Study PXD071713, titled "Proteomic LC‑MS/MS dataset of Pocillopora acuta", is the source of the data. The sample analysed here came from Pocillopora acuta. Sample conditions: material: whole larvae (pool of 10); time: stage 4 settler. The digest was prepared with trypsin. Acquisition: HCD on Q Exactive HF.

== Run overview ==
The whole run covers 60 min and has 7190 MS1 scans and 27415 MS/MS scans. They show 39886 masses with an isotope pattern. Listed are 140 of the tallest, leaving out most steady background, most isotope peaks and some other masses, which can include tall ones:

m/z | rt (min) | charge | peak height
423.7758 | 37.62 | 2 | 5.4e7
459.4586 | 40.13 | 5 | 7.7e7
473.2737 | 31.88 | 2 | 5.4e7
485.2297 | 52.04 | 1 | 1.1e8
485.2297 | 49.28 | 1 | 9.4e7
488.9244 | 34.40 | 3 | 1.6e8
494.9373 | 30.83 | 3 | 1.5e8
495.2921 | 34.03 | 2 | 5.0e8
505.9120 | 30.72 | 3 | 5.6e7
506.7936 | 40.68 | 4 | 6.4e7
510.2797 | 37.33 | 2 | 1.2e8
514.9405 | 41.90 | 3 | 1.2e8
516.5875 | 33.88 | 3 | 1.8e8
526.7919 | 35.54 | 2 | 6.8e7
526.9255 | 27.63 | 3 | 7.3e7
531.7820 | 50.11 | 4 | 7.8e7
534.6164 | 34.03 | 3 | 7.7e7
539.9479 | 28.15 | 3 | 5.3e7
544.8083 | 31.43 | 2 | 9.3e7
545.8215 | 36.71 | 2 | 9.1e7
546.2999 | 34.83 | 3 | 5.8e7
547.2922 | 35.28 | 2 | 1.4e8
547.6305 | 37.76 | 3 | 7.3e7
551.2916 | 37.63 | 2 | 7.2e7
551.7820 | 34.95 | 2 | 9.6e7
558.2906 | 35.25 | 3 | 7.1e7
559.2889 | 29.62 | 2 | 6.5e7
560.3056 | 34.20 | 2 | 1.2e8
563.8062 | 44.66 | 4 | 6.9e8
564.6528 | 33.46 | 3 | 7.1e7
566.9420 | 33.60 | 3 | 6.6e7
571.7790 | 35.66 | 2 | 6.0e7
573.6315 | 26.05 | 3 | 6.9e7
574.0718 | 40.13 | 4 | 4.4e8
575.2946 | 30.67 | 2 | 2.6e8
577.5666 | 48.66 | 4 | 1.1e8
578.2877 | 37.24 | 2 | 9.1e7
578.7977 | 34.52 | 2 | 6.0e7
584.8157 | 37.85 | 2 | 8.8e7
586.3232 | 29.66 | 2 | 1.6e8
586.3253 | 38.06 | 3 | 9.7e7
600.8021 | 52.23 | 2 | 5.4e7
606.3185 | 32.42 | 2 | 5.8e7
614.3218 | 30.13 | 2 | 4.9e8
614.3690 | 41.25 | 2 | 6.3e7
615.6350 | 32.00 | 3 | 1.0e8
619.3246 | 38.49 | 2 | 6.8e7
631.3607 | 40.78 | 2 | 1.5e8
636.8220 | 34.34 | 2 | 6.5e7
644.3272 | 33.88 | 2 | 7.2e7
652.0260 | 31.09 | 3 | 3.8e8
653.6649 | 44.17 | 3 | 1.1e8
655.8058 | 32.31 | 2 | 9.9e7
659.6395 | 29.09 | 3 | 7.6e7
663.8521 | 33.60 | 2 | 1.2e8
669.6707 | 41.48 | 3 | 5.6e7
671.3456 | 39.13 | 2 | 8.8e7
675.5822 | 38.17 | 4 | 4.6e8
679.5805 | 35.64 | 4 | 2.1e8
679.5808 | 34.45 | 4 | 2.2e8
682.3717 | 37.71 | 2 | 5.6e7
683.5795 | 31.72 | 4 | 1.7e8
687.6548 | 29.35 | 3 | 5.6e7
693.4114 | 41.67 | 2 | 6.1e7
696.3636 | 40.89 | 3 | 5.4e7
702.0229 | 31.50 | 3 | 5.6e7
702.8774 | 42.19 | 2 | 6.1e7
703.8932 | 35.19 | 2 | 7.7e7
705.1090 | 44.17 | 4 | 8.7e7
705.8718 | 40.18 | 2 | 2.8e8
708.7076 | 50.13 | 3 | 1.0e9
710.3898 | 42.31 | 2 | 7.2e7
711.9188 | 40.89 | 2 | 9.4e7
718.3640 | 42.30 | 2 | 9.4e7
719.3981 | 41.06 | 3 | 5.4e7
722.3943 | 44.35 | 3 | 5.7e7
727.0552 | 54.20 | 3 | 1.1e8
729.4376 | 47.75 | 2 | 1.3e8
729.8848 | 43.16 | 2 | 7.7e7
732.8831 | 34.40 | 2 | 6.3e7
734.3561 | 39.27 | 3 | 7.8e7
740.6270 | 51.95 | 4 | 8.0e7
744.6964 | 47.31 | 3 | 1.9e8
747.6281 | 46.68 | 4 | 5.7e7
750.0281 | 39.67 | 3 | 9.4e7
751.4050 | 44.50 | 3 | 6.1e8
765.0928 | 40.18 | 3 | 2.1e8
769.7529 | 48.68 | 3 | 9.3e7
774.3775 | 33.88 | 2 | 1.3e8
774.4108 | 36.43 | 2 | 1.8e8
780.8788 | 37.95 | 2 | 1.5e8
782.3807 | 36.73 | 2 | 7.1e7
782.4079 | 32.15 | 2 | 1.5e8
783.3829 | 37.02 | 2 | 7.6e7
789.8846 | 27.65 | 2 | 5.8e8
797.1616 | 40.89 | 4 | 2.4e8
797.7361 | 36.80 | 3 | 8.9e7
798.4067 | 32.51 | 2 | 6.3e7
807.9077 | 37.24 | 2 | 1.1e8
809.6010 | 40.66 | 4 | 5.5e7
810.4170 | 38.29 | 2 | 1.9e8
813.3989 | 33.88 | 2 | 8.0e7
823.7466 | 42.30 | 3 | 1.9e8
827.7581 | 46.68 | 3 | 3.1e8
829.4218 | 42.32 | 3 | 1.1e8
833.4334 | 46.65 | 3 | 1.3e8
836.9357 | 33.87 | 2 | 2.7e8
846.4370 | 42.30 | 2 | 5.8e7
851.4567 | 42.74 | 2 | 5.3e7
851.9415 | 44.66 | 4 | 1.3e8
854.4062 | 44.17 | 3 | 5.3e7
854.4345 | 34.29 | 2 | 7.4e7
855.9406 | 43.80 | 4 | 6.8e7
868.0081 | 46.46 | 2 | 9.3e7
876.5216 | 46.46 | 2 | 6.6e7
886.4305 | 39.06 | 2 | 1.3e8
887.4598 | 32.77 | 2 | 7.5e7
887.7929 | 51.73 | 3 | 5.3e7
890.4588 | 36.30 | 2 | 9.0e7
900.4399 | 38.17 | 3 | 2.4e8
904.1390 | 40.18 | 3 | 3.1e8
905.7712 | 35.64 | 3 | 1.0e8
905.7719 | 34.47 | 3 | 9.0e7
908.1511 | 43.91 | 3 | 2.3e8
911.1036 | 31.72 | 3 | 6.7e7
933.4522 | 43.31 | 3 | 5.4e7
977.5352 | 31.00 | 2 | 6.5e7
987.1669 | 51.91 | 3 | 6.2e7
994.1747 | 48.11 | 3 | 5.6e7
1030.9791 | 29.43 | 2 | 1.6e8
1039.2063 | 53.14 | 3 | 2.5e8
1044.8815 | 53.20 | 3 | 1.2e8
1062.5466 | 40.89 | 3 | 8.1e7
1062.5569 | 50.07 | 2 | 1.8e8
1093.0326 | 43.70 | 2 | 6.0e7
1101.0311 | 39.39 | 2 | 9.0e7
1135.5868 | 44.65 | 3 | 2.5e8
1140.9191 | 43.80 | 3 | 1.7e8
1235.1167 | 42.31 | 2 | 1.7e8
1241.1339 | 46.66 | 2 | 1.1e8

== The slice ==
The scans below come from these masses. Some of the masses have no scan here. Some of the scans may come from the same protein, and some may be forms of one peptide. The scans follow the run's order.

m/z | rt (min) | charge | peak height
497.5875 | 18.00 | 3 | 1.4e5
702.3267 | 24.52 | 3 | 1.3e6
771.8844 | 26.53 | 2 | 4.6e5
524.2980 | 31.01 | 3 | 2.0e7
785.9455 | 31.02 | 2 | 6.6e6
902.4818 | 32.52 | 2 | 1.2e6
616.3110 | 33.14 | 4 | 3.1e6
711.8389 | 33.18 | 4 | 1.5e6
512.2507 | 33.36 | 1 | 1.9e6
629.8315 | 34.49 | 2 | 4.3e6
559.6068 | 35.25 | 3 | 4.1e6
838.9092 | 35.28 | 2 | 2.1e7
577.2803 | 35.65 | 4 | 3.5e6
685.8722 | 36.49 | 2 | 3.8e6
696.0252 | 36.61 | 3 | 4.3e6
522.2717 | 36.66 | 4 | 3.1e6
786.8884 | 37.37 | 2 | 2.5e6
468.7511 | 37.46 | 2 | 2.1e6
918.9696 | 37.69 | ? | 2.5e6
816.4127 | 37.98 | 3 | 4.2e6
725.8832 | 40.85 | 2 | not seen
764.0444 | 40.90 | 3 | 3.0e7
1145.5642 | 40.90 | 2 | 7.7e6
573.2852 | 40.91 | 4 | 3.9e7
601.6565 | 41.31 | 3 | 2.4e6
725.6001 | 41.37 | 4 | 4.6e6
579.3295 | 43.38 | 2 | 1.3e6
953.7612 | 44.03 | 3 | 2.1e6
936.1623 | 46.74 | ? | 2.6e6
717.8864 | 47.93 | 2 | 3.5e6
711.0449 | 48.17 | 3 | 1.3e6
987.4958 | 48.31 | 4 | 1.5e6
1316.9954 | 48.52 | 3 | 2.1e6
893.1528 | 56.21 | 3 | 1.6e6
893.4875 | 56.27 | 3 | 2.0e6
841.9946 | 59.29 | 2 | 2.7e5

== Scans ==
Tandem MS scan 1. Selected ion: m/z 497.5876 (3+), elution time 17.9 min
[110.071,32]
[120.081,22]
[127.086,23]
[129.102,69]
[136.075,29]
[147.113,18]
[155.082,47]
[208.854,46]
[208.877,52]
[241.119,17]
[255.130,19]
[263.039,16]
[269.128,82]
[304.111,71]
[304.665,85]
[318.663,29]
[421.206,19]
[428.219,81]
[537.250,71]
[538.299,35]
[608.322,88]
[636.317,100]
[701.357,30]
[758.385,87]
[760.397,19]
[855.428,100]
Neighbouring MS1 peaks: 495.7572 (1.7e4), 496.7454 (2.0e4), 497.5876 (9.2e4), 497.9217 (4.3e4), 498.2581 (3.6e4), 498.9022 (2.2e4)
Peak labels:
  110.071 imm H
  127.086 int PG-CO
  136.075 imm Y
  155.082 int PG
  269.128 b5^2
  318.663 b6^2
  421.206 int GYTV
  428.219 y7^2
  537.250 b5
  538.299 y4
  608.322 a6
  636.317 b6
  701.357 y5
  758.385 y6
  855.428 y7
Rank 1: GREHGVPGYTVYR
Chance of being right: 90%
From: Peroxidase (PMEA_00003783, A0AAU9WDK4, Pocillopora meandrina)

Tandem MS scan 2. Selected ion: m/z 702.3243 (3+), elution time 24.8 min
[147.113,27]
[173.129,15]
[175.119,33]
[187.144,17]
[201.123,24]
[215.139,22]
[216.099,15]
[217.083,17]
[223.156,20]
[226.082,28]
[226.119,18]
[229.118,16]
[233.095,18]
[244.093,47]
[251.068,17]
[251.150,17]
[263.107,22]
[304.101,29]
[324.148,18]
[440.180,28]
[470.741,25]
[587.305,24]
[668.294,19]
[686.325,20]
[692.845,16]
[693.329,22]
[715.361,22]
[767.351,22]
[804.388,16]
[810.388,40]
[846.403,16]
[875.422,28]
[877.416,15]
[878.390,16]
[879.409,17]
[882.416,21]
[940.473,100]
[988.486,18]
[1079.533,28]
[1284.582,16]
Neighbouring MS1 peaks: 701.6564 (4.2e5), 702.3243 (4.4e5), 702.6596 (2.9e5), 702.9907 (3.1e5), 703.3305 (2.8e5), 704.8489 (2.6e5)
Peak labels:
  175.119 y1
  216.099 a2
  226.082 b2-H2O
  244.093 b2
  440.180 b4-H2O
  470.741 y8^2
  587.305 y4
  686.325 y12^2
  715.361 y6
  940.473 y8
Rank 1: ENVDIYSTNEPQGAFHQR
Chance of being right: 90%
From: PCI domain-containing protein (pdam_00013004, A0A3M6U5N7, Pocillopora damicornis)

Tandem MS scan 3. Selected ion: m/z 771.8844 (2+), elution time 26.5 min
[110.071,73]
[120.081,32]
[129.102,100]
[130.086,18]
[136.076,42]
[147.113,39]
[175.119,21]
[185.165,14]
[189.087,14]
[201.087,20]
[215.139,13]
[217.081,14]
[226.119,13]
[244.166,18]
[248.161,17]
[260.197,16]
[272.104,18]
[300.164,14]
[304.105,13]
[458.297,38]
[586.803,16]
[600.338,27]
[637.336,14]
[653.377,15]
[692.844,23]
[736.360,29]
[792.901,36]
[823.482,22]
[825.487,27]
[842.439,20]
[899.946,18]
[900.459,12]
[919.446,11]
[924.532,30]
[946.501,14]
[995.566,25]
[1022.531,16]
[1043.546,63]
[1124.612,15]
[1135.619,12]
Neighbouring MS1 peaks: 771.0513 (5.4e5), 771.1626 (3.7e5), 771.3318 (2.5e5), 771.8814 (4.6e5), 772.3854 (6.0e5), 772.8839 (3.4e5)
Peak labels:
  110.071 imm H
  129.102 y1-H2O
  130.086 y1-NH3
  147.113 y1
  272.104 b3-H2O
  653.377 y6
  823.482 y8
  924.532 y9
  995.566 y10
  1124.612 y11
Rank 1: MSAEEATGILNHAAK
Chance of being right: 90%
From: a variant or close relative of Inorganic pyrophosphatase (PMEA_00019791, A0AAU9X9Q0, Pocillopora meandrina)

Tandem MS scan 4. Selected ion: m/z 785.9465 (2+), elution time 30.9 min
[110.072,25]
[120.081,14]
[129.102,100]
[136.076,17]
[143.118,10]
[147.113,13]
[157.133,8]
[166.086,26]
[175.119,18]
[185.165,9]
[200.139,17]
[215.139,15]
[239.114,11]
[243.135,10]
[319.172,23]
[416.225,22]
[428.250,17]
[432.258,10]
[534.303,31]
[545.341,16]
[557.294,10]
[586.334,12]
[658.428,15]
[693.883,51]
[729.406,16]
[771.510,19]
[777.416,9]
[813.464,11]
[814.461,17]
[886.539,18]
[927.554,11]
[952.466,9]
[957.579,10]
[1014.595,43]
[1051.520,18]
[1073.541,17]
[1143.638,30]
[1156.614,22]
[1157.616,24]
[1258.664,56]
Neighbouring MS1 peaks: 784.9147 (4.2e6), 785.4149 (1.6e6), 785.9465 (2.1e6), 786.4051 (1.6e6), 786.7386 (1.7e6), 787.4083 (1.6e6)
Peak labels:
  157.133 a2
  175.119 y1
  200.139 int AK
  319.172 y3
  428.250 b4
  432.258 y4
  545.341 y5
  557.294 b5
  658.428 y6
  693.883 y13^2
  729.406 y14^2
  771.510 y7
  886.539 y8
  957.579 y9
  1014.595 y10
  1143.638 y11
  1258.664 y12
Rank 1: LAKDEGADIILIGSR
Chance of being right: 99%
From: UspA domain-containing protein (pdam_00007095, A0A3M6T932, Pocillopora damicornis)

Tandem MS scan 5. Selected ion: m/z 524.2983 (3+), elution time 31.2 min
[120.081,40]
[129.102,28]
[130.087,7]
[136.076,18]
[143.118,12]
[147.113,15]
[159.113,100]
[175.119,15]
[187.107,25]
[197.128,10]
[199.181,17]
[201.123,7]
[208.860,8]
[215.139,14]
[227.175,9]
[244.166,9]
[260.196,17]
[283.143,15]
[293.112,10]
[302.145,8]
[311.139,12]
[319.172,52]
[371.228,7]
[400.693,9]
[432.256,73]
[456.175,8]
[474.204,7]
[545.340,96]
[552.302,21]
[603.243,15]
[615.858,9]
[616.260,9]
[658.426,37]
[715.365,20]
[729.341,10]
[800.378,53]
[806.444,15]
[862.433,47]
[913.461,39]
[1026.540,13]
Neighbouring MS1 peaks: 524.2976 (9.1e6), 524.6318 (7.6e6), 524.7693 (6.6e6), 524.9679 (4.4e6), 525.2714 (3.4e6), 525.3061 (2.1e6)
Same neutral mass as scan 4, in a different charge state and at about the same time. Shared peaks include scan 4's y1, y3, y4, y5 and y6.
Peak labels:
  175.119 y1
  199.181 int II-CO
  227.175 int II
  302.145 y3-NH3
  319.172 y3
  371.228 int LIGS
  400.693 b8^2
  432.256 y4
  545.340 y5
  658.426 y6
  800.378 b8
  913.461 b9
  1026.540 b10
Rank 1: LAKDEGADIILIGSR
Chance of being right: 90%
From: UspA domain-containing protein (pdam_00007095, A0A3M6T932, Pocillopora damicornis)

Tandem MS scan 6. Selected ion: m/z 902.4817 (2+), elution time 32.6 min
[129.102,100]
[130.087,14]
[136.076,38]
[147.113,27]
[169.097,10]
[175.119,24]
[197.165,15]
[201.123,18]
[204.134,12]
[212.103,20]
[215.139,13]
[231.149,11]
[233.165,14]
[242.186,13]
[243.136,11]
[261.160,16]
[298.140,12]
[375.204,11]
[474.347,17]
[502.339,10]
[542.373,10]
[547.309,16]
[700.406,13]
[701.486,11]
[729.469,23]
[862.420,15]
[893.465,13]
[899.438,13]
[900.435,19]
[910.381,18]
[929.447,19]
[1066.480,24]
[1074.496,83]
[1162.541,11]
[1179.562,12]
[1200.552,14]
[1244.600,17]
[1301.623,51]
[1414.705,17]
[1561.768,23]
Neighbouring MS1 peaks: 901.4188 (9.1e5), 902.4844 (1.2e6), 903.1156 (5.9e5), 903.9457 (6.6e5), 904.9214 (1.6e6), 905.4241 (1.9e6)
Peak labels:
  129.102 y1-H2O
  130.087 y1-NH3
  147.113 y1
  242.186 b2
  375.204 int FIGG
  474.347 a4
  502.339 b4
  547.309 y5
  729.469 b7
  862.420 y8
  893.465 prec-NH3^2
  1074.496 y10
  1244.600 y12
  1301.623 y13
  1414.705 y14
  1561.768 y15
Rank 1: KIFIGGLPDEADAESIK at M+1
Chance of being right: 99%
From: RRM domain-containing protein (PMEA_00010281, A0AAU9VM22, Pocillopora meandrina)

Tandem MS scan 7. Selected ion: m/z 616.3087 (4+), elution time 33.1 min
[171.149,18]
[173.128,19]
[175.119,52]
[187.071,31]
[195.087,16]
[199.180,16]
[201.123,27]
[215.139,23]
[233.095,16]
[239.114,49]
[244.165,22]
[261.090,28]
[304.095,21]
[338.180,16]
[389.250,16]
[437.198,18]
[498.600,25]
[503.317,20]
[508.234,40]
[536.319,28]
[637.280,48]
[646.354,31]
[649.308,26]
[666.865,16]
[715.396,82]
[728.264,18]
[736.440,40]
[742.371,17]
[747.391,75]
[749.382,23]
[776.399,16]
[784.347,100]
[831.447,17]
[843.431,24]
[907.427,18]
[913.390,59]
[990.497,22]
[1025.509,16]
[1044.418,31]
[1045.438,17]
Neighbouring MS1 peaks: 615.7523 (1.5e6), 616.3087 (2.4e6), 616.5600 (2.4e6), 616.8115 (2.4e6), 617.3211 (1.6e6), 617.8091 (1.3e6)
Peak labels:
  175.119 y1
  239.114 b2
  338.180 b3
  498.600 y12^3
  503.317 y8^2
  715.396 y12-CH4SO^2
  728.264 b6
  747.391 y12^2
Rank 1: THVDC[+57.0215]DKLPEM[+15.9949]DLSLFITRR
Chance of being right: 90%
From: Peroxidase (PMEA_00003783, A0AAU9WDK4, Pocillopora meandrina)

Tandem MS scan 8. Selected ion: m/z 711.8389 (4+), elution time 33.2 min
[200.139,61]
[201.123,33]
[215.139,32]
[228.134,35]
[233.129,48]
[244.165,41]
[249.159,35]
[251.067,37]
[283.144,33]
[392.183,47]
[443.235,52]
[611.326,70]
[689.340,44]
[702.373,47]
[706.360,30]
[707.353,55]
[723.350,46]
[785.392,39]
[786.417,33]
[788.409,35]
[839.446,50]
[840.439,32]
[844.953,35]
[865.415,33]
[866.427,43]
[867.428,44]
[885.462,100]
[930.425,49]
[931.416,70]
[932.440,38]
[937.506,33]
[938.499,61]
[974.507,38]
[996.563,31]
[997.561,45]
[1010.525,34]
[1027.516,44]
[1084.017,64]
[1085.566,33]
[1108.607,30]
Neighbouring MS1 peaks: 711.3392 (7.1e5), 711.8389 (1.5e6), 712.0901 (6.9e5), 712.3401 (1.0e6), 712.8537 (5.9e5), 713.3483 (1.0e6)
Peak labels:
  443.235 y7^2
  689.340 y5
  706.360 y11^2
  788.409 y6
  885.462 y7
  1084.017 y17^2
Rank 1: VGPYFNPQETYHYYSLPVC[+57.0215]RPEK
Chance of being right: 90%
From: Transmembrane 9 superfamily member (pdam_00011768, A0A3M6U2F9, Pocillopora damicornis)

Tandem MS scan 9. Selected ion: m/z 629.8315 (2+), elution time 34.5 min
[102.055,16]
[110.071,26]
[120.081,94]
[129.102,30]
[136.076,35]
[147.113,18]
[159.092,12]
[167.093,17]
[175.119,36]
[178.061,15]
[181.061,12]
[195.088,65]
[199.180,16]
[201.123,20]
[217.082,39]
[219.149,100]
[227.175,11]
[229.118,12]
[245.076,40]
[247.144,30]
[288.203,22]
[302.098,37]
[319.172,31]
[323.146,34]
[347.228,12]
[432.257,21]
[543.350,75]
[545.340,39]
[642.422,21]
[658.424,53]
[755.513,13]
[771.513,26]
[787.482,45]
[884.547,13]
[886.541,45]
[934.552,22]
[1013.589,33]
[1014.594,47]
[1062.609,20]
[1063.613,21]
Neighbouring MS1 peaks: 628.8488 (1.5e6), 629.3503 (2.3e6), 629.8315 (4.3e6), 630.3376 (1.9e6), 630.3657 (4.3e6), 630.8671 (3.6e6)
Against scan 5, the neutral mass is about 312.22 Da lighter. Shared peaks include that scan's y1, y3, y4, y5 and y6.
Peak labels:
  102.055 imm E
  175.119 y1
  217.082 a2
  245.076 b2
  302.098 b3
  319.172 y3
  432.257 y4
  545.340 y5
  658.424 y6
  771.513 y7
  886.541 y8
  1014.594 y10
Rank 1: DEGADIILIGSR
Chance of being right: 90%
From: UspA domain-containing protein (pdam_00007095, A0A3M6T932, Pocillopora damicornis)
Probably co-isolated: FVEEIVPVTVK [z=2] - y1 147.113, b2 247.144, y3 347.228, y5 543.350, y6 642.422, y8 884.547, y9 1013.589

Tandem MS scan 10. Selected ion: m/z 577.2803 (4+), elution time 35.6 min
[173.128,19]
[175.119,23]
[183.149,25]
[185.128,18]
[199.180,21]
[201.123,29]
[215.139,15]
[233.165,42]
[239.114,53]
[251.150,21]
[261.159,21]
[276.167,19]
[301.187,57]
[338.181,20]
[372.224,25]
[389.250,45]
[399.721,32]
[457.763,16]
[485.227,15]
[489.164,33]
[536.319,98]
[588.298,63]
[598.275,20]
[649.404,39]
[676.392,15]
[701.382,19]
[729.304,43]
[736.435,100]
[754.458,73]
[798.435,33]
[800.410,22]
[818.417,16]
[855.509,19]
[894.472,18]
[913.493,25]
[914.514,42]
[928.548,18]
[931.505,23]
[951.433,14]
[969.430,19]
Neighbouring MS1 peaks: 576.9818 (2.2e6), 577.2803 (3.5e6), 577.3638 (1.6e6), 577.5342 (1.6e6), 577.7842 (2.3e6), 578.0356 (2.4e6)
Against scan 7, this peptide measures about 156.11 Da lighter. The peaks in common include scan 7's b2, b3 and y1.
Peak labels:
  173.128 int LS-CO
  175.119 y1
  201.123 int LS
  215.139 int IT
  233.165 int LF-CO
  239.114 b2
  261.159 int LF
  276.167 y2
  338.181 b3
  372.224 y3-NH3
  389.250 y3
  485.227 b8^2
  489.164 int PEM[+15.9949]D
  536.319 y4
  598.275 b10^2
  649.404 y5
  729.304 b12^2
  736.435 y6
  951.433 b8-H2O
Rank 1: THVDC[+57.0215]DKLPEM[+15.9949]DLSLFITR
Chance of being right: 90%
From: Peroxidase (PMEA_00003783, A0AAU9WDK4, Pocillopora meandrina)

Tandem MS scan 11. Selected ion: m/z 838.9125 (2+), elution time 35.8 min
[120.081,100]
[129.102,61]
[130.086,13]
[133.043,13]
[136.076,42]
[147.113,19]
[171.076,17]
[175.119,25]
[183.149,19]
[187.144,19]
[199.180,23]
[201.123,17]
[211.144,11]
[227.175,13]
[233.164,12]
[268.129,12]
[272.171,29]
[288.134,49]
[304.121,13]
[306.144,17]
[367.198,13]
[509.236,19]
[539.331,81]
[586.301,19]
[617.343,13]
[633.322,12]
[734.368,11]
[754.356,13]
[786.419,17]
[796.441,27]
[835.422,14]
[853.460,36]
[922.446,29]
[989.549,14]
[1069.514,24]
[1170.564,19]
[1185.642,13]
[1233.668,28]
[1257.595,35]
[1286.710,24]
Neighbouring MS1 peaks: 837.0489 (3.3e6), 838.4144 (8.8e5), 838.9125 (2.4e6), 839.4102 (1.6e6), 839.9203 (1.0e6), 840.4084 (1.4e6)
Peak labels:
  120.081 imm F
  129.102 y1-H2O
  130.086 y1-NH3
  147.113 y1
  288.134 b3-H2O
  306.144 b3
  633.322 y6
  734.368 y7
  835.422 y8
  922.446 y9
  1069.514 y10
  1170.564 y11
  1257.595 y12
Rank 1: ASFLSTFSTTAEQASK at M+1
Chance of being right: 90%

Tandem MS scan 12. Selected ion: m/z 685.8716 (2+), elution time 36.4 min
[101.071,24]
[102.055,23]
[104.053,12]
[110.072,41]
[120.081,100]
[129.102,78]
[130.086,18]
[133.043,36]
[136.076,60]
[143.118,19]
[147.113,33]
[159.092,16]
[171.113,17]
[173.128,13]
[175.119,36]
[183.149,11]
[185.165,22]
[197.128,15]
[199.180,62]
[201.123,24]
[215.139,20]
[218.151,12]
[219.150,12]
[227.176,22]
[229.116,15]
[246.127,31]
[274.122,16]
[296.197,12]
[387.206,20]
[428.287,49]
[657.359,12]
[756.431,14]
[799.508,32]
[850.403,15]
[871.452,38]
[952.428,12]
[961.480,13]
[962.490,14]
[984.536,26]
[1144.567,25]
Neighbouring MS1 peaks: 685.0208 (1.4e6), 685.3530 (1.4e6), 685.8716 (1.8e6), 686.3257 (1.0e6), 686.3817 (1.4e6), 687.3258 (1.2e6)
Peak labels:
  129.102 y1-H2O
  130.086 y1-NH3
  133.043 imm C(cam)
  147.113 y1
  199.180 a2
  201.123 y2-NH3
  218.151 y2
  227.176 b2
  387.206 b3
  428.287 y4
  657.359 y6
  756.431 y7
  871.452 y8
  984.536 y9
  1144.567 y10
Rank 1: ILC[+57.0215]IDVNDPLAK
Chance of being right: 99%
From: Inorganic pyrophosphatase (PMEA_00019791, A0AAU9X9Q0, Pocillopora meandrina)

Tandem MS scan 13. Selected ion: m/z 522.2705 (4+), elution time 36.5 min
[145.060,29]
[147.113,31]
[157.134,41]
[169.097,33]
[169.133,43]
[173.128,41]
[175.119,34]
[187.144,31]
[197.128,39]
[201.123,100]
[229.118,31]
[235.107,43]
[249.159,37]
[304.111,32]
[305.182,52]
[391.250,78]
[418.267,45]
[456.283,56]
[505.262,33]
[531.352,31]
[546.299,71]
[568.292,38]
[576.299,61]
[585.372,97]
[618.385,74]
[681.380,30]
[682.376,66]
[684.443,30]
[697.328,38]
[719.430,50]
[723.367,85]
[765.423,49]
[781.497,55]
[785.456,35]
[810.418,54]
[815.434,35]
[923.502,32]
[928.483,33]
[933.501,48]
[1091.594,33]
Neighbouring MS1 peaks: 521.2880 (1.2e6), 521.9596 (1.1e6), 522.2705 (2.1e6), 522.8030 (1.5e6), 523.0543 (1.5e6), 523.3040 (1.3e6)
Peak labels:
  145.060 b2
  147.113 y1
  505.262 y4
  576.299 y5
  723.367 y6
  933.501 y8
Rank 1: SGQAISPFHDIPLFADKDK
Chance of being right: 90%
From: Inorganic pyrophosphatase (PMEA_00019791, A0AAU9X9Q0, Pocillopora meandrina)

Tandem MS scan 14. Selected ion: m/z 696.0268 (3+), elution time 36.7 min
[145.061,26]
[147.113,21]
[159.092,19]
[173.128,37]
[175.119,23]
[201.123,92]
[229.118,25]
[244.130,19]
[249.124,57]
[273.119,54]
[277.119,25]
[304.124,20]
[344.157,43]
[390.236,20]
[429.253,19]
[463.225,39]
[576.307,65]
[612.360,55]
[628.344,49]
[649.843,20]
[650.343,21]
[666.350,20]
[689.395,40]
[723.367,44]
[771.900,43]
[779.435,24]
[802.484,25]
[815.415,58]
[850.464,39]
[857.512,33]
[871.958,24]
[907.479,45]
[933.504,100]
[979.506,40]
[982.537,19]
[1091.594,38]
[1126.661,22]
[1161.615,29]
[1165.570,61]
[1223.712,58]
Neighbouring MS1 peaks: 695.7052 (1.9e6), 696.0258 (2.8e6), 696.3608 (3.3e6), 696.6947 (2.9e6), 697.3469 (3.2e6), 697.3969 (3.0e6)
The same neutral mass as scan 13, in a different charge state and at about the same time. Shared peaks include that scan's b2, y1, y5, y6 and y8.
Peak labels:
  145.061 b2
  147.113 y1
  173.128 int IS-CO
  201.123 int IS
  229.118 int DI
  244.130 y2-H2O
  273.119 b3
  344.157 b4
  390.236 y3
  429.253 int PLFA
  463.225 b9^2
  576.307 y5
  649.843 y11^2
  650.343 y11^2 13C
  723.367 y6
  771.900 y13^2
  815.415 y14^2
  871.958 y15^2
  907.479 y16^2
  933.504 y8
  1161.615 y10
Rank 1: SGQAISPFHDIPLFADKDK
Chance of being right: 99%
From: Inorganic pyrophosphatase (PMEA_00019791, A0AAU9X9Q0, Pocillopora meandrina)

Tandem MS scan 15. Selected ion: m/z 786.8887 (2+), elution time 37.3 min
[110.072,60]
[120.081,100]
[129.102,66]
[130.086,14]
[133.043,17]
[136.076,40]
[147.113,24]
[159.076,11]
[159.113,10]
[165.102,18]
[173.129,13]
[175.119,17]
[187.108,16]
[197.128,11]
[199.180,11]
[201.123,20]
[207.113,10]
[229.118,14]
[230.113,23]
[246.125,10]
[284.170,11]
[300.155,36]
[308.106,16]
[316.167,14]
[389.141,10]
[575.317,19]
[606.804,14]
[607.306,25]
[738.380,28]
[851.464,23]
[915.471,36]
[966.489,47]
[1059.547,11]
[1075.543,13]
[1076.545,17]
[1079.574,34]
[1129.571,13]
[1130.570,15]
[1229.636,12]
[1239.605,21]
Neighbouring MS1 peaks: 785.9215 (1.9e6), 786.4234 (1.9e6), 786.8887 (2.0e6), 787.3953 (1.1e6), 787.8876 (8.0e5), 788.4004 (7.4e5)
Peak labels:
  120.081 imm F
  129.102 y1-H2O
  130.086 y1-NH3
  133.043 imm C(cam)
  136.076 imm Y
  147.113 y1
  159.113 a2
  187.108 b2
  201.123 int LD-CO
  229.118 int LD
  308.106 int FC[+57.0215]
  316.167 b3-H2O
  575.317 y5
  738.380 y6
  851.464 y7
  966.489 y8
  1079.574 y9
  1239.605 y10
Rank 1: VSFC[+57.0215]LDLYNQSVK
Chance of being right: 99%
From: PCI domain-containing protein (pdam_00013004, A0A3M6U5N7, Pocillopora damicornis)

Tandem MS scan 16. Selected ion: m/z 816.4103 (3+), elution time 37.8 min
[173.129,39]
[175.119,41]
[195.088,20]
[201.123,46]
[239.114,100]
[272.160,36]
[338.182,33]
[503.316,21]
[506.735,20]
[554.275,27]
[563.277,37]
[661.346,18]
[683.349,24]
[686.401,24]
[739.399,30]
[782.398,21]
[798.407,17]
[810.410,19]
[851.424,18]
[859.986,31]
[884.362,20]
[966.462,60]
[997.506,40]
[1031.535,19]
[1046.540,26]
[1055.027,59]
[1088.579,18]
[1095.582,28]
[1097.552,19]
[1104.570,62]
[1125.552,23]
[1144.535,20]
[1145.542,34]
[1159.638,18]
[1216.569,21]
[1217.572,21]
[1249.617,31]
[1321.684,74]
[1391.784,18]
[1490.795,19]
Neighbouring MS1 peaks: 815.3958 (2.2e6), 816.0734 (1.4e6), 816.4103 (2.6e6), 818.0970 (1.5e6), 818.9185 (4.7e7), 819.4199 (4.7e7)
Peak labels:
  175.119 y1
  239.114 b2
  338.182 b3
  503.316 y8^2
  739.399 y12^2
  782.398 y19^3
  810.410 prec-NH3^3
  859.986 y14^2
  997.506 y16^2
  1055.027 y17^2
  1104.570 y18^2
Rank 1: THVDC[+57.0215]DKLPEMDLSLFITRR at M+1
Chance of being right: 90%
From: Peroxidase (PMEA_00003783, A0AAU9WDK4, Pocillopora meandrina)

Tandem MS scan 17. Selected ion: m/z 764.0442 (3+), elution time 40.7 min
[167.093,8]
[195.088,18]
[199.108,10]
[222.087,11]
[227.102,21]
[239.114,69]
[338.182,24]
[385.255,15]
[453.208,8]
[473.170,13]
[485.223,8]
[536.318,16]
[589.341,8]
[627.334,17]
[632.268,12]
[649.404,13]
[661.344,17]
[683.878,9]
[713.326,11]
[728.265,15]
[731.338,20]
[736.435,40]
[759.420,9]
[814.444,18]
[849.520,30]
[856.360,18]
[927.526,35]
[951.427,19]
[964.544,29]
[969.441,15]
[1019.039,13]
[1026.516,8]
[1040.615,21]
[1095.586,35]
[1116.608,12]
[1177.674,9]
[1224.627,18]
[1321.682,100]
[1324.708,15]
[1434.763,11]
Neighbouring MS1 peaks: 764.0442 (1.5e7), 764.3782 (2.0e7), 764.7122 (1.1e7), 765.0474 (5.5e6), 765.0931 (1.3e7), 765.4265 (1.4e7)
Against scan 10, the neutral mass is about 15.98 Da lighter. The peaks in common include that scan's b2, b3, b8^2, y4, y5 and y6.
Peak labels:
  199.108 int PE-CO
  227.102 int PE
  239.114 b2
  338.182 b3
  453.208 b4
  473.170 int PEMD
  485.223 b8^2
  536.318 y4
  649.404 y5
  661.344 y11^2
  728.265 b6
  736.435 y6
  849.520 y7
  856.360 b7
  964.544 y8
  969.441 b8
  1026.516 y17^2
  1095.586 y9
  1224.627 y10
  1321.682 y11
  1434.763 y12
Rank 1: THVDC[+57.0215]DKLPEMDLSLFITR
Chance of being right: 99%
From: Peroxidase (PMEA_00003783, A0AAU9WDK4, Pocillopora meandrina)

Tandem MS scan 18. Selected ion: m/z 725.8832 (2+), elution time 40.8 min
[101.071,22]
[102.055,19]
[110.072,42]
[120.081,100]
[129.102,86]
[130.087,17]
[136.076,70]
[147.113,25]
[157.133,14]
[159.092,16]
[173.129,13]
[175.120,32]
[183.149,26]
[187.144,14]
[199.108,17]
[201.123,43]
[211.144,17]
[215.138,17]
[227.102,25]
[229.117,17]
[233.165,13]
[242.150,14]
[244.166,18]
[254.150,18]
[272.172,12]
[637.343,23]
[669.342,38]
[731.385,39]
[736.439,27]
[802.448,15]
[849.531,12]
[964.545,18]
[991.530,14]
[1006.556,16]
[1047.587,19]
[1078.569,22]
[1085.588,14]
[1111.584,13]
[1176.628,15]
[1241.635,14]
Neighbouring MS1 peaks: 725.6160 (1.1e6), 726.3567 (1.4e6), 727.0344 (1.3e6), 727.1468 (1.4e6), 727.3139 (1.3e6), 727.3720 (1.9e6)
Relative to scan 17, the neutral mass is about 839.36 Da lighter. Shared peaks include that scan's y6, y7 and y8.
Peak labels:
  102.055 imm E
  120.081 imm F
  175.120 y1
  183.149 a2
  211.144 b2
  637.343 y11-CH4SO^2
  669.342 y11^2
  736.439 y6
  849.531 y7
  964.545 y8
  1047.587 y9-CH4SO
  1111.584 y9
  1176.628 y10-CH4SO
Rank 1: LPEM[+15.9949]DLSLFITR
Chance of being right: 99%
From: Peroxidase (PMEA_00003783, A0AAU9WDK4, Pocillopora meandrina)

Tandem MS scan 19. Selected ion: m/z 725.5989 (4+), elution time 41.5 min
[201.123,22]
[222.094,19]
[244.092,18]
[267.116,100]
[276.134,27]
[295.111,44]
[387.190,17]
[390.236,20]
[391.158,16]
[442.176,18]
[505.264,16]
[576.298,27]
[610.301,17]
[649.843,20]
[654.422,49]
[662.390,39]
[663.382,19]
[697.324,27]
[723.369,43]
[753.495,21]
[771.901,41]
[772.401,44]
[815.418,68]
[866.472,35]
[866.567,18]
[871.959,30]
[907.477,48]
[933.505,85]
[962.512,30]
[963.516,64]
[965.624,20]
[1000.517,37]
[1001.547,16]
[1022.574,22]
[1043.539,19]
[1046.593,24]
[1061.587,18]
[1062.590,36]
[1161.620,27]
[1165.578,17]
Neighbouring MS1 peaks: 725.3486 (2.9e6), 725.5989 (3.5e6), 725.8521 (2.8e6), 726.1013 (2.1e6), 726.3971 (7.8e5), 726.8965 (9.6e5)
Peak labels:
  201.123 int IS
  244.092 int QD
  267.116 a2
  276.134 int FQ
  295.111 b2
  390.236 y3
  391.158 int FQD
  442.176 b3
  505.264 y4
  576.298 y5
  610.301 int PFHDI
  649.843 y11^2
  723.369 y6
  771.901 y13^2
  772.401 y13^2 13C
  815.418 y14^2
  871.959 y15^2
  907.477 y16^2
  933.505 y8
  962.512 y17-H2O^2
  1043.539 y19^2
  1046.593 y9
  1161.620 y10
Rank 1: MYFQDQSGQAISPFHDIPLFADKDK at M+1
Chance of being right: 90%
From: Inorganic pyrophosphatase (PMEA_00019791, A0AAU9X9Q0, Pocillopora meandrina)

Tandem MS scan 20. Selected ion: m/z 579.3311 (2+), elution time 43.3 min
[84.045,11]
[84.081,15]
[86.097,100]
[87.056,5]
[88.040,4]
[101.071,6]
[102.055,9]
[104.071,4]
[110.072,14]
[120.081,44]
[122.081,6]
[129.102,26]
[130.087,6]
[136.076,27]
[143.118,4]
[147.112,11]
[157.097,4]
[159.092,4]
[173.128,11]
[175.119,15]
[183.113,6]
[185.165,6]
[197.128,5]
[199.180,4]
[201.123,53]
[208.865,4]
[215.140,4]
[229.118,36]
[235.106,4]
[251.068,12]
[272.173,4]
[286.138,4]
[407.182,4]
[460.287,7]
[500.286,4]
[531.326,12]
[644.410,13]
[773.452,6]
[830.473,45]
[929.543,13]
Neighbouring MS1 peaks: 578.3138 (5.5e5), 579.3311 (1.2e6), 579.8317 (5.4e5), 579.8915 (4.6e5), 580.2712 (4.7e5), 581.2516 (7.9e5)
Peak labels:
  84.045 imm E-H2O
  86.097 imm L/I
  88.040 a1
  102.055 imm E
  129.102 int VG-CO
  157.097 int VG
  175.119 y1
  201.123 a2
  229.118 b2
  286.138 int VGE
  460.287 y4
  531.326 y5
  644.410 y6
  773.452 y7
  830.473 y8
  929.543 y9
Rank 1: DLVGELATAIR
Chance of being right: 99%
From: alpha-L-fucosidase (pdam_00009075, A0A3M6V3U1, Pocillopora damicornis)

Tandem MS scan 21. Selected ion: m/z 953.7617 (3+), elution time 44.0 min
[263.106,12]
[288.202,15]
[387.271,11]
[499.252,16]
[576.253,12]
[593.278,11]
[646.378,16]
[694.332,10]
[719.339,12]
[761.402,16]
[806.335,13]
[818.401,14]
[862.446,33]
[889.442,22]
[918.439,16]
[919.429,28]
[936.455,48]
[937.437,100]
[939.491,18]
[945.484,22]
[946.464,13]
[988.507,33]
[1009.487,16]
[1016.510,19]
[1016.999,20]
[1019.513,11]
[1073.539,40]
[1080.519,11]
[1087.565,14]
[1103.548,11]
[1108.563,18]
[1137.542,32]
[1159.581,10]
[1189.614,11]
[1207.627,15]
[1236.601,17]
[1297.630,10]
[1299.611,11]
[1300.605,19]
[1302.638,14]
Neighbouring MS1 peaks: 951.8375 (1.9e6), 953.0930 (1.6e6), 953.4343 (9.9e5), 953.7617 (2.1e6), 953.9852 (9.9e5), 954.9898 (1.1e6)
Peak labels:
  288.202 y2
  387.271 y3
  646.378 y5
  761.402 y6
  862.446 y7
  945.484 y8-CH4SO
  1009.487 y8
  1073.539 y10-CH4SO
  1080.519 y9
  1137.542 y10
  1236.601 y11-CH4SO
  1300.605 y11
Rank 1: DTEDDTLKSFFEQYGAM[+15.9949]TDC[+57.0215]VVIR at M+3
Chance of being right: 85%
Runners-up: DTEDDTLKSFFEQ[+0.9840]YGAM[+15.9949]TDC[+57.0215]VVIR at M+2 (prob. 5%)
From: RRM domain-containing protein (PMEA_00010281, A0AAU9VM22, Pocillopora meandrina)

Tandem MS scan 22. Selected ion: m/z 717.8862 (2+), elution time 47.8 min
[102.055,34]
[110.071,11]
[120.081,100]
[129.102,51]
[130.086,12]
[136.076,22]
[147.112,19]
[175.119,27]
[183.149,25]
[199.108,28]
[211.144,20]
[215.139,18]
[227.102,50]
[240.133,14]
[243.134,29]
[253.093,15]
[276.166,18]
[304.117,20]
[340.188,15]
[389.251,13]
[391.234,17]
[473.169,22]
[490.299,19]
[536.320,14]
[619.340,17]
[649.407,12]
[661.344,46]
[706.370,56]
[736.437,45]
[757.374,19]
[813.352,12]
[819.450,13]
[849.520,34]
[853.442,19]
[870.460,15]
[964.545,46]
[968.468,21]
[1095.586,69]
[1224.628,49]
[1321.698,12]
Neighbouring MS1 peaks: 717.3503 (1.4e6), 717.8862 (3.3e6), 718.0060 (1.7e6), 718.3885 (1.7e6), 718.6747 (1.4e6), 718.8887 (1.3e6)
Against scan 18, this peptide measures about 15.99 Da lighter. Shared peaks include that scan's b2, y1, y6, y7 and y8. Moved by the same mass, divided by the ion's charge: scan 18's y9 to 1095.586, y11^2 to 661.344.
Peak labels:
  102.055 imm E
  120.081 imm F
  175.119 y1
  183.149 a2
  199.108 int PE-CO
  211.144 b2
  215.139 int IT
  227.102 int PE
  276.166 y2
  340.188 b3
  389.251 y3
  473.169 int PEMD
  536.320 y4
  649.407 y5
  661.344 y11^2
  736.437 y6
  849.520 y7
  964.545 y8
  1095.586 y9
  1224.628 y10
Rank 1: LPEMDLSLFITR
Chance of being right: 99%
From: Peroxidase (PMEA_00003783, A0AAU9WDK4, Pocillopora meandrina)

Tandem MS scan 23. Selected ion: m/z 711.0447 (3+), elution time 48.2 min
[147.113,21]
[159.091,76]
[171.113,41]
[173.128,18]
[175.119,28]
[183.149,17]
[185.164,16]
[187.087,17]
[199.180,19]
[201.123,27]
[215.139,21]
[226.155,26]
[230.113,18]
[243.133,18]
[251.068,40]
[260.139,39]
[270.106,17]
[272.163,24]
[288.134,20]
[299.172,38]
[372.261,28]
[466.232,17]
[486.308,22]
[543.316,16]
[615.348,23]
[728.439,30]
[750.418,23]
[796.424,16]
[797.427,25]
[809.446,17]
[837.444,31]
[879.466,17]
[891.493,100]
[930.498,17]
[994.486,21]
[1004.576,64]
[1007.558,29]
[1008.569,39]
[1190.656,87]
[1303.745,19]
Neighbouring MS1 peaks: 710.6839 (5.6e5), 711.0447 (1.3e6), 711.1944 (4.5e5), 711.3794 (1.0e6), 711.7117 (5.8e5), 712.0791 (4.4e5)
Peak labels:
  147.113 y1
  159.091 imm W
  171.113 b2
  215.139 int IT
  226.155 int PK
  243.133 int LE
  260.139 int TW-CO
  270.106 int GPD
  272.163 b3
  288.134 int TW
  299.172 y5-H2O^2
  372.261 y3
  486.308 y4
  615.348 y5
  728.439 y6
  837.444 y14^2
  891.493 y7
  930.498 y15^2
  1004.576 y8
  1190.656 y9
  1303.745 y10
Rank 1: GITWGPDTLWIYLENPKK
Chance of being right: 99%
From: Cytochrome c domain-containing protein (pdam_00010673, A0A3M6T786, Pocillopora damicornis)

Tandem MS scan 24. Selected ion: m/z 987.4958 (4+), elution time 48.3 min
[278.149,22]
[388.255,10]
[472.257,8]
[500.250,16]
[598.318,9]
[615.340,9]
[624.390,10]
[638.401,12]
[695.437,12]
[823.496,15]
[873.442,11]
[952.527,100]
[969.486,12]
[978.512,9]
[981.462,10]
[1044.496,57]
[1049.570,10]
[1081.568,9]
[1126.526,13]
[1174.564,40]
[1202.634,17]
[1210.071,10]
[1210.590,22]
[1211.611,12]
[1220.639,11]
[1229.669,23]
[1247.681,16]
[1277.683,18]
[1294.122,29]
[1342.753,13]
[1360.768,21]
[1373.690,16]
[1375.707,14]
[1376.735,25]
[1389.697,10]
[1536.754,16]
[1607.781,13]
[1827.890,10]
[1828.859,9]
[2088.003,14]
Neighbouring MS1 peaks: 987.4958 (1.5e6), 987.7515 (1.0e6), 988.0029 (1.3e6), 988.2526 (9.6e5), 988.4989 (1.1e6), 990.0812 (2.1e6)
Peak labels:
  388.255 y3
  500.250 int PAAPY
  615.340 b11-H2O^2
  624.390 b5
  638.401 y5
  695.437 b6
  823.496 b7
  952.527 b8
  1044.496 y16^2
  1049.570 b9
  1081.568 y8
  1174.564 y18^2
  1210.071 y19^2
  1229.669 b11-H2O
  1247.681 b11
  1294.122 y21^2
  1342.753 b12-H2O
  1360.768 b12
  1373.690 y10
  1536.754 y11
  1607.781 y12
  1827.890 y14
  2088.003 y16
Rank 1: LFIIHAQEPPTIPAAPYPYGYAYYEEWQHLLQK
Chance of being right: 90%
From: UspA domain-containing protein (pdam_00007095, A0A3M6T932, Pocillopora damicornis)

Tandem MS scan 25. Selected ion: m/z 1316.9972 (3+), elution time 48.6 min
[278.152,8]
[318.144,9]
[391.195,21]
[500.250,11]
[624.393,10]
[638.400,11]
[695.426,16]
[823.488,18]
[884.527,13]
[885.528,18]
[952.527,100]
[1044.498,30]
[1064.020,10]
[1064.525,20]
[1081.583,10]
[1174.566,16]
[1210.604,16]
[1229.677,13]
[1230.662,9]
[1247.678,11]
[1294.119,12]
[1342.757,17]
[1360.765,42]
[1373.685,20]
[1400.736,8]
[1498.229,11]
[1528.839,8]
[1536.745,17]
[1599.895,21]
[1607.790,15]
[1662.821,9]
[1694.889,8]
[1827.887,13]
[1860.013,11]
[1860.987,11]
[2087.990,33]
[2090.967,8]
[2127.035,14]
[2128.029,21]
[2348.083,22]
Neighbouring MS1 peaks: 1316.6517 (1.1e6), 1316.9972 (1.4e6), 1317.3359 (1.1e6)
Peak labels:
  318.144 int PYG
  500.250 int PAAPY
  624.393 b5
  638.400 y5
  695.426 b6
  823.488 b7
  952.527 b8
  1044.498 y16^2
  1081.583 y8
  1174.566 y18^2
  1229.677 b11-H2O
  1230.662 b11-NH3
  1247.678 b11
  1294.119 y21^2
  1342.757 b12-H2O
  1360.765 b12
  1373.685 y10
  1498.229 b26^2
  1528.839 b14
  1536.745 y11
  1599.895 b15
  1607.790 y12
  1827.887 y14
  1860.013 b17
  2087.990 y16
  2348.083 y18
Rank 1: LFIIHAQEPPTIPAAPYPYGYAYYEEWQHLLQK at M+2
Chance of being right: 99%
From: UspA domain-containing protein (pdam_00007095, A0A3M6T932, Pocillopora damicornis)

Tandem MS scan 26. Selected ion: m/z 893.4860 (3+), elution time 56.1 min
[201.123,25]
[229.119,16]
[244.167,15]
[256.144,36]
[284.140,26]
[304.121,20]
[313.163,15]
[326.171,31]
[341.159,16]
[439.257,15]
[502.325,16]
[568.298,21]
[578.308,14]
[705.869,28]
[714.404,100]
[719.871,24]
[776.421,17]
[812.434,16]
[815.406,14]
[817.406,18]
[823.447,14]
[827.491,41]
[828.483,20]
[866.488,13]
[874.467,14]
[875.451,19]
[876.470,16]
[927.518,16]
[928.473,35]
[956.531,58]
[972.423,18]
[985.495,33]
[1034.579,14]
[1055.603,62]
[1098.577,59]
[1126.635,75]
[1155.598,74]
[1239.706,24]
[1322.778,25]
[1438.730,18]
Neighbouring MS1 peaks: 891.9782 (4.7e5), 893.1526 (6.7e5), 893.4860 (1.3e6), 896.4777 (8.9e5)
Peak labels:
  201.123 int VE-CO
  229.119 int VE
  256.144 int PW-CO
  284.140 int PW
  326.171 int IPD
  341.159 int GPW
  439.257 int VEIP
  502.325 y4
  568.298 int PDLIE
  578.308 b12^2
  714.404 y6
  719.871 b14^2
  776.421 b15^2
  827.491 y7
  866.488 y16-H2O^2
  928.473 b9
  956.531 y8
  985.495 b10
  1034.579 b11-CH4SO
  1055.603 y9
  1098.577 b11
  1126.635 y10
  1155.598 b12
  1239.706 y11
  1438.730 b14
Rank 1: FGIAHAM[+15.9949]ALGLGPWLAVEIPDLIEK at M+1
Chance of being right: 90%
From: Ubiquitin-fold modifier-conjugating enzyme 1 (pdam_00020022, A0A3M6T8T7, Pocillopora damicornis)

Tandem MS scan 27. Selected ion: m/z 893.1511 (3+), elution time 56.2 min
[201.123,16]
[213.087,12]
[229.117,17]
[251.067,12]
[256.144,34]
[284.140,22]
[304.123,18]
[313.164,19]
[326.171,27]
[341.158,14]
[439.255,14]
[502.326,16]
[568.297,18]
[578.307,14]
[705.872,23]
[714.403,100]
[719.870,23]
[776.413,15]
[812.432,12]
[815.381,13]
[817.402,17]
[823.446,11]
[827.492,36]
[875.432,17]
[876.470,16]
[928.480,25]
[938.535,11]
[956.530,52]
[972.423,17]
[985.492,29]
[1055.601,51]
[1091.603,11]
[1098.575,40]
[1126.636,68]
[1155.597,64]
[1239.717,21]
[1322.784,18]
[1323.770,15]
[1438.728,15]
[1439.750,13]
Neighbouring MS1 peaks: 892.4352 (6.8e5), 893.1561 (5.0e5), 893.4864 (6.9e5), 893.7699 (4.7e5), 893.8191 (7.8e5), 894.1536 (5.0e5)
Peak labels:
  201.123 int VE-CO
  213.087 int PD
  229.117 int VE
  256.144 int PW-CO
  284.140 int PW
  326.171 int IPD
  341.158 int GPW
  439.255 int VEIP
  502.326 y4
  568.297 int PDLIE
  578.307 b12^2
  714.403 y6
  719.870 b14^2
  776.413 b15^2
  815.381 b8
  827.492 y7
  928.480 b9
  956.530 y8
  985.492 b10
  1055.601 y9
  1091.603 b12-CH4SO
  1098.575 b11
  1126.636 y10
  1155.597 b12
  1239.717 y11
  1438.728 b14
Rank 1: FGIAHAM[+15.9949]ALGLGPWLAVEIPDLIEK
Chance of being right: 99%
From: Ubiquitin-fold modifier-conjugating enzyme 1 (pdam_00020022, A0A3M6T8T7, Pocillopora damicornis)

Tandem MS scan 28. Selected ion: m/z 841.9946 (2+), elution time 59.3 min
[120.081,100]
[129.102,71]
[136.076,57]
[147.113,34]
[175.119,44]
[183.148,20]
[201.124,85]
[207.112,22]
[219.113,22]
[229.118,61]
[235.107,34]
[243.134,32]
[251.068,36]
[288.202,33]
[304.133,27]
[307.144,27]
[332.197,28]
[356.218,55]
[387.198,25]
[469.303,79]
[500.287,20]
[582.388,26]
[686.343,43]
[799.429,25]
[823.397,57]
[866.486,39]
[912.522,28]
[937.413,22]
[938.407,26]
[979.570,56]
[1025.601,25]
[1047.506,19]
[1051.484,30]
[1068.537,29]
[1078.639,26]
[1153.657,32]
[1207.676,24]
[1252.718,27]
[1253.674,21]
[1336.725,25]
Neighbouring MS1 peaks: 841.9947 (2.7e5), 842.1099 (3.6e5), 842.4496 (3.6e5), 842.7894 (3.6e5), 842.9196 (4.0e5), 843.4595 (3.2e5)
Peak labels:
  120.081 imm F
  175.119 y1
  219.113 b2
  332.197 b3
  387.198 y3
  500.287 y4
  686.343 y6
  799.429 y7
  912.522 y8
  1025.601 y9
  1153.657 y10
  1252.718 y11
Rank 1: FAIVVQLLLGEIPDR
Chance of being right: 99%
From: PCI domain-containing protein (pdam_00013004, A0A3M6U5N7, Pocillopora damicornis)
Probably co-isolated: SFLEEVLQVVHDLR [z=2] - b2 235.107, y2 288.202, y7 866.486, y8 979.570, y9 1078.639, y10 1207.676, y11 1336.725

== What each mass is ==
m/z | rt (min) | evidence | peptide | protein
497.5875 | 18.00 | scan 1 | GREHGVPGYTVYR | Peroxidase (A0AAU9WDK4)
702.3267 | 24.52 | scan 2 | ENVDIYSTNEPQGAFHQR | PCI domain-containing protein (A0A3M6U5N7)
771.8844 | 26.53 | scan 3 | MSAEEATGILNHAAK | a variant or close relative of Inorganic pyrophosphatase (A0AAU9X9Q0)
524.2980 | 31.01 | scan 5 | LAKDEGADIILIGSR | UspA domain-containing protein (A0A3M6T932)
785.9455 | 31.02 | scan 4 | LAKDEGADIILIGSR | UspA domain-containing protein (A0A3M6T932)
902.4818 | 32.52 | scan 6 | KIFIGGLPDEADAESIK at M+1 | RRM domain-containing protein (A0AAU9VM22)
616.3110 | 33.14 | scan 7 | THVDC[+57.0215]DKLPEM[+15.9949]DLSLFITRR | Peroxidase (A0AAU9WDK4)
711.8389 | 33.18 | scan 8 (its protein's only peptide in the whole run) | VGPYFNPQETYHYYSLPVC[+57.0215]RPEK | Transmembrane 9 superfamily member (A0A3M6U2F9) (rests on one peptide)
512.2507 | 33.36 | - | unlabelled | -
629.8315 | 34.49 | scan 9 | DEGADIILIGSR | UspA domain-containing protein (A0A3M6T932)
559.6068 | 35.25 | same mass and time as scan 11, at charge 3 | ASFLSTFSTTAEQASK at M+1 | -
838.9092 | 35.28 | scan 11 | ASFLSTFSTTAEQASK at M+1 | -
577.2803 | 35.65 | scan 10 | THVDC[+57.0215]DKLPEM[+15.9949]DLSLFITR | Peroxidase (A0AAU9WDK4)
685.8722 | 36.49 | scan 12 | ILC[+57.0215]IDVNDPLAK | Inorganic pyrophosphatase (A0AAU9X9Q0)
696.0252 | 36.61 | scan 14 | SGQAISPFHDIPLFADKDK | Inorganic pyrophosphatase (A0AAU9X9Q0)
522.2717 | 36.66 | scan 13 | SGQAISPFHDIPLFADKDK | Inorganic pyrophosphatase (A0AAU9X9Q0)
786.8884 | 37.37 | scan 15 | VSFC[+57.0215]LDLYNQSVK | PCI domain-containing protein (A0A3M6U5N7)
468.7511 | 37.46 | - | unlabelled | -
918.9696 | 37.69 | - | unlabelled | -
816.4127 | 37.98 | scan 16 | THVDC[+57.0215]DKLPEMDLSLFITRR at M+1 | Peroxidase (A0AAU9WDK4)
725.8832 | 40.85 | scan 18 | LPEM[+15.9949]DLSLFITR | Peroxidase (A0AAU9WDK4)
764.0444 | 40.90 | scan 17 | THVDC[+57.0215]DKLPEMDLSLFITR | Peroxidase (A0AAU9WDK4)
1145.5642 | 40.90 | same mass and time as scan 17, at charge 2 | THVDC[+57.0215]DKLPEMDLSLFITR | Peroxidase (A0AAU9WDK4)
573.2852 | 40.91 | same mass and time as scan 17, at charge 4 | THVDC[+57.0215]DKLPEMDLSLFITR | Peroxidase (A0AAU9WDK4)
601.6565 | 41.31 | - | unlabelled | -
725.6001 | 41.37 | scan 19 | MYFQDQSGQAISPFHDIPLFADKDK at M+1 | Inorganic pyrophosphatase (A0AAU9X9Q0)
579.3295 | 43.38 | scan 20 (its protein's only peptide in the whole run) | DLVGELATAIR | alpha-L-fucosidase (A0A3M6V3U1) (rests on one peptide)
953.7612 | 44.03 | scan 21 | DTEDDTLKSFFEQYGAM[+15.9949]TDC[+57.0215]VVIR at M+3 | RRM domain-containing protein (A0AAU9VM22)
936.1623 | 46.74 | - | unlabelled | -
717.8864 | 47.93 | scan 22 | LPEMDLSLFITR | Peroxidase (A0AAU9WDK4)
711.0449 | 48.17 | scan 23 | GITWGPDTLWIYLENPKK | Cytochrome c domain-containing protein (A0A3M6T786)
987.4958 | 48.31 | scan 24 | LFIIHAQEPPTIPAAPYPYGYAYYEEWQHLLQK | UspA domain-containing protein (A0A3M6T932)
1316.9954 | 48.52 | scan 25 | LFIIHAQEPPTIPAAPYPYGYAYYEEWQHLLQK at M+2 | UspA domain-containing protein (A0A3M6T932)
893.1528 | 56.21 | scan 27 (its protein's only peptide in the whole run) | FGIAHAM[+15.9949]ALGLGPWLAVEIPDLIEK | Ubiquitin-fold modifier-conjugating enzyme 1 (A0A3M6T8T7) (rests on one peptide)
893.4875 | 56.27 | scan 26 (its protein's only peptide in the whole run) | FGIAHAM[+15.9949]ALGLGPWLAVEIPDLIEK at M+1 | Ubiquitin-fold modifier-conjugating enzyme 1 (A0A3M6T8T7) (rests on one peptide)
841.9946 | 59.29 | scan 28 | FAIVVQLLLGEIPDR | PCI domain-containing protein (A0A3M6U5N7)

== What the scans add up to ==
- Scans 1, 7, 10, 16, 17, 18 and 22: 4 peptides of Peroxidase (PMEA_00003783, A0AAU9WDK4, Pocillopora meandrina). These scans cover residues 607-619 and 752-771 of its 801 residues.
- Scans 2, 15 and 28: 3 peptides of PCI domain-containing protein (pdam_00013004, A0A3M6U5N7, Pocillopora damicornis). These scans cover residues 296-310 and 427-457 of its 498 residues.
- Scans 3, 12, 13, 14 and 19: 4 peptides of Inorganic pyrophosphatase (PMEA_00019791, A0AAU9X9Q0, Pocillopora meandrina) or of its close relatives.
- Scans 4, 5, 9, 24 and 25: 3 peptides of UspA domain-containing protein (pdam_00007095, A0A3M6T932, Pocillopora damicornis). These scans cover residues 40-72 and 112-126 of its 347 residues.
- Scans 6 and 21: 2 peptides of RRM domain-containing protein (PMEA_00010281, A0AAU9VM22, Pocillopora meandrina). These scans cover residues 22-45 and 106-122 of its 342 residues.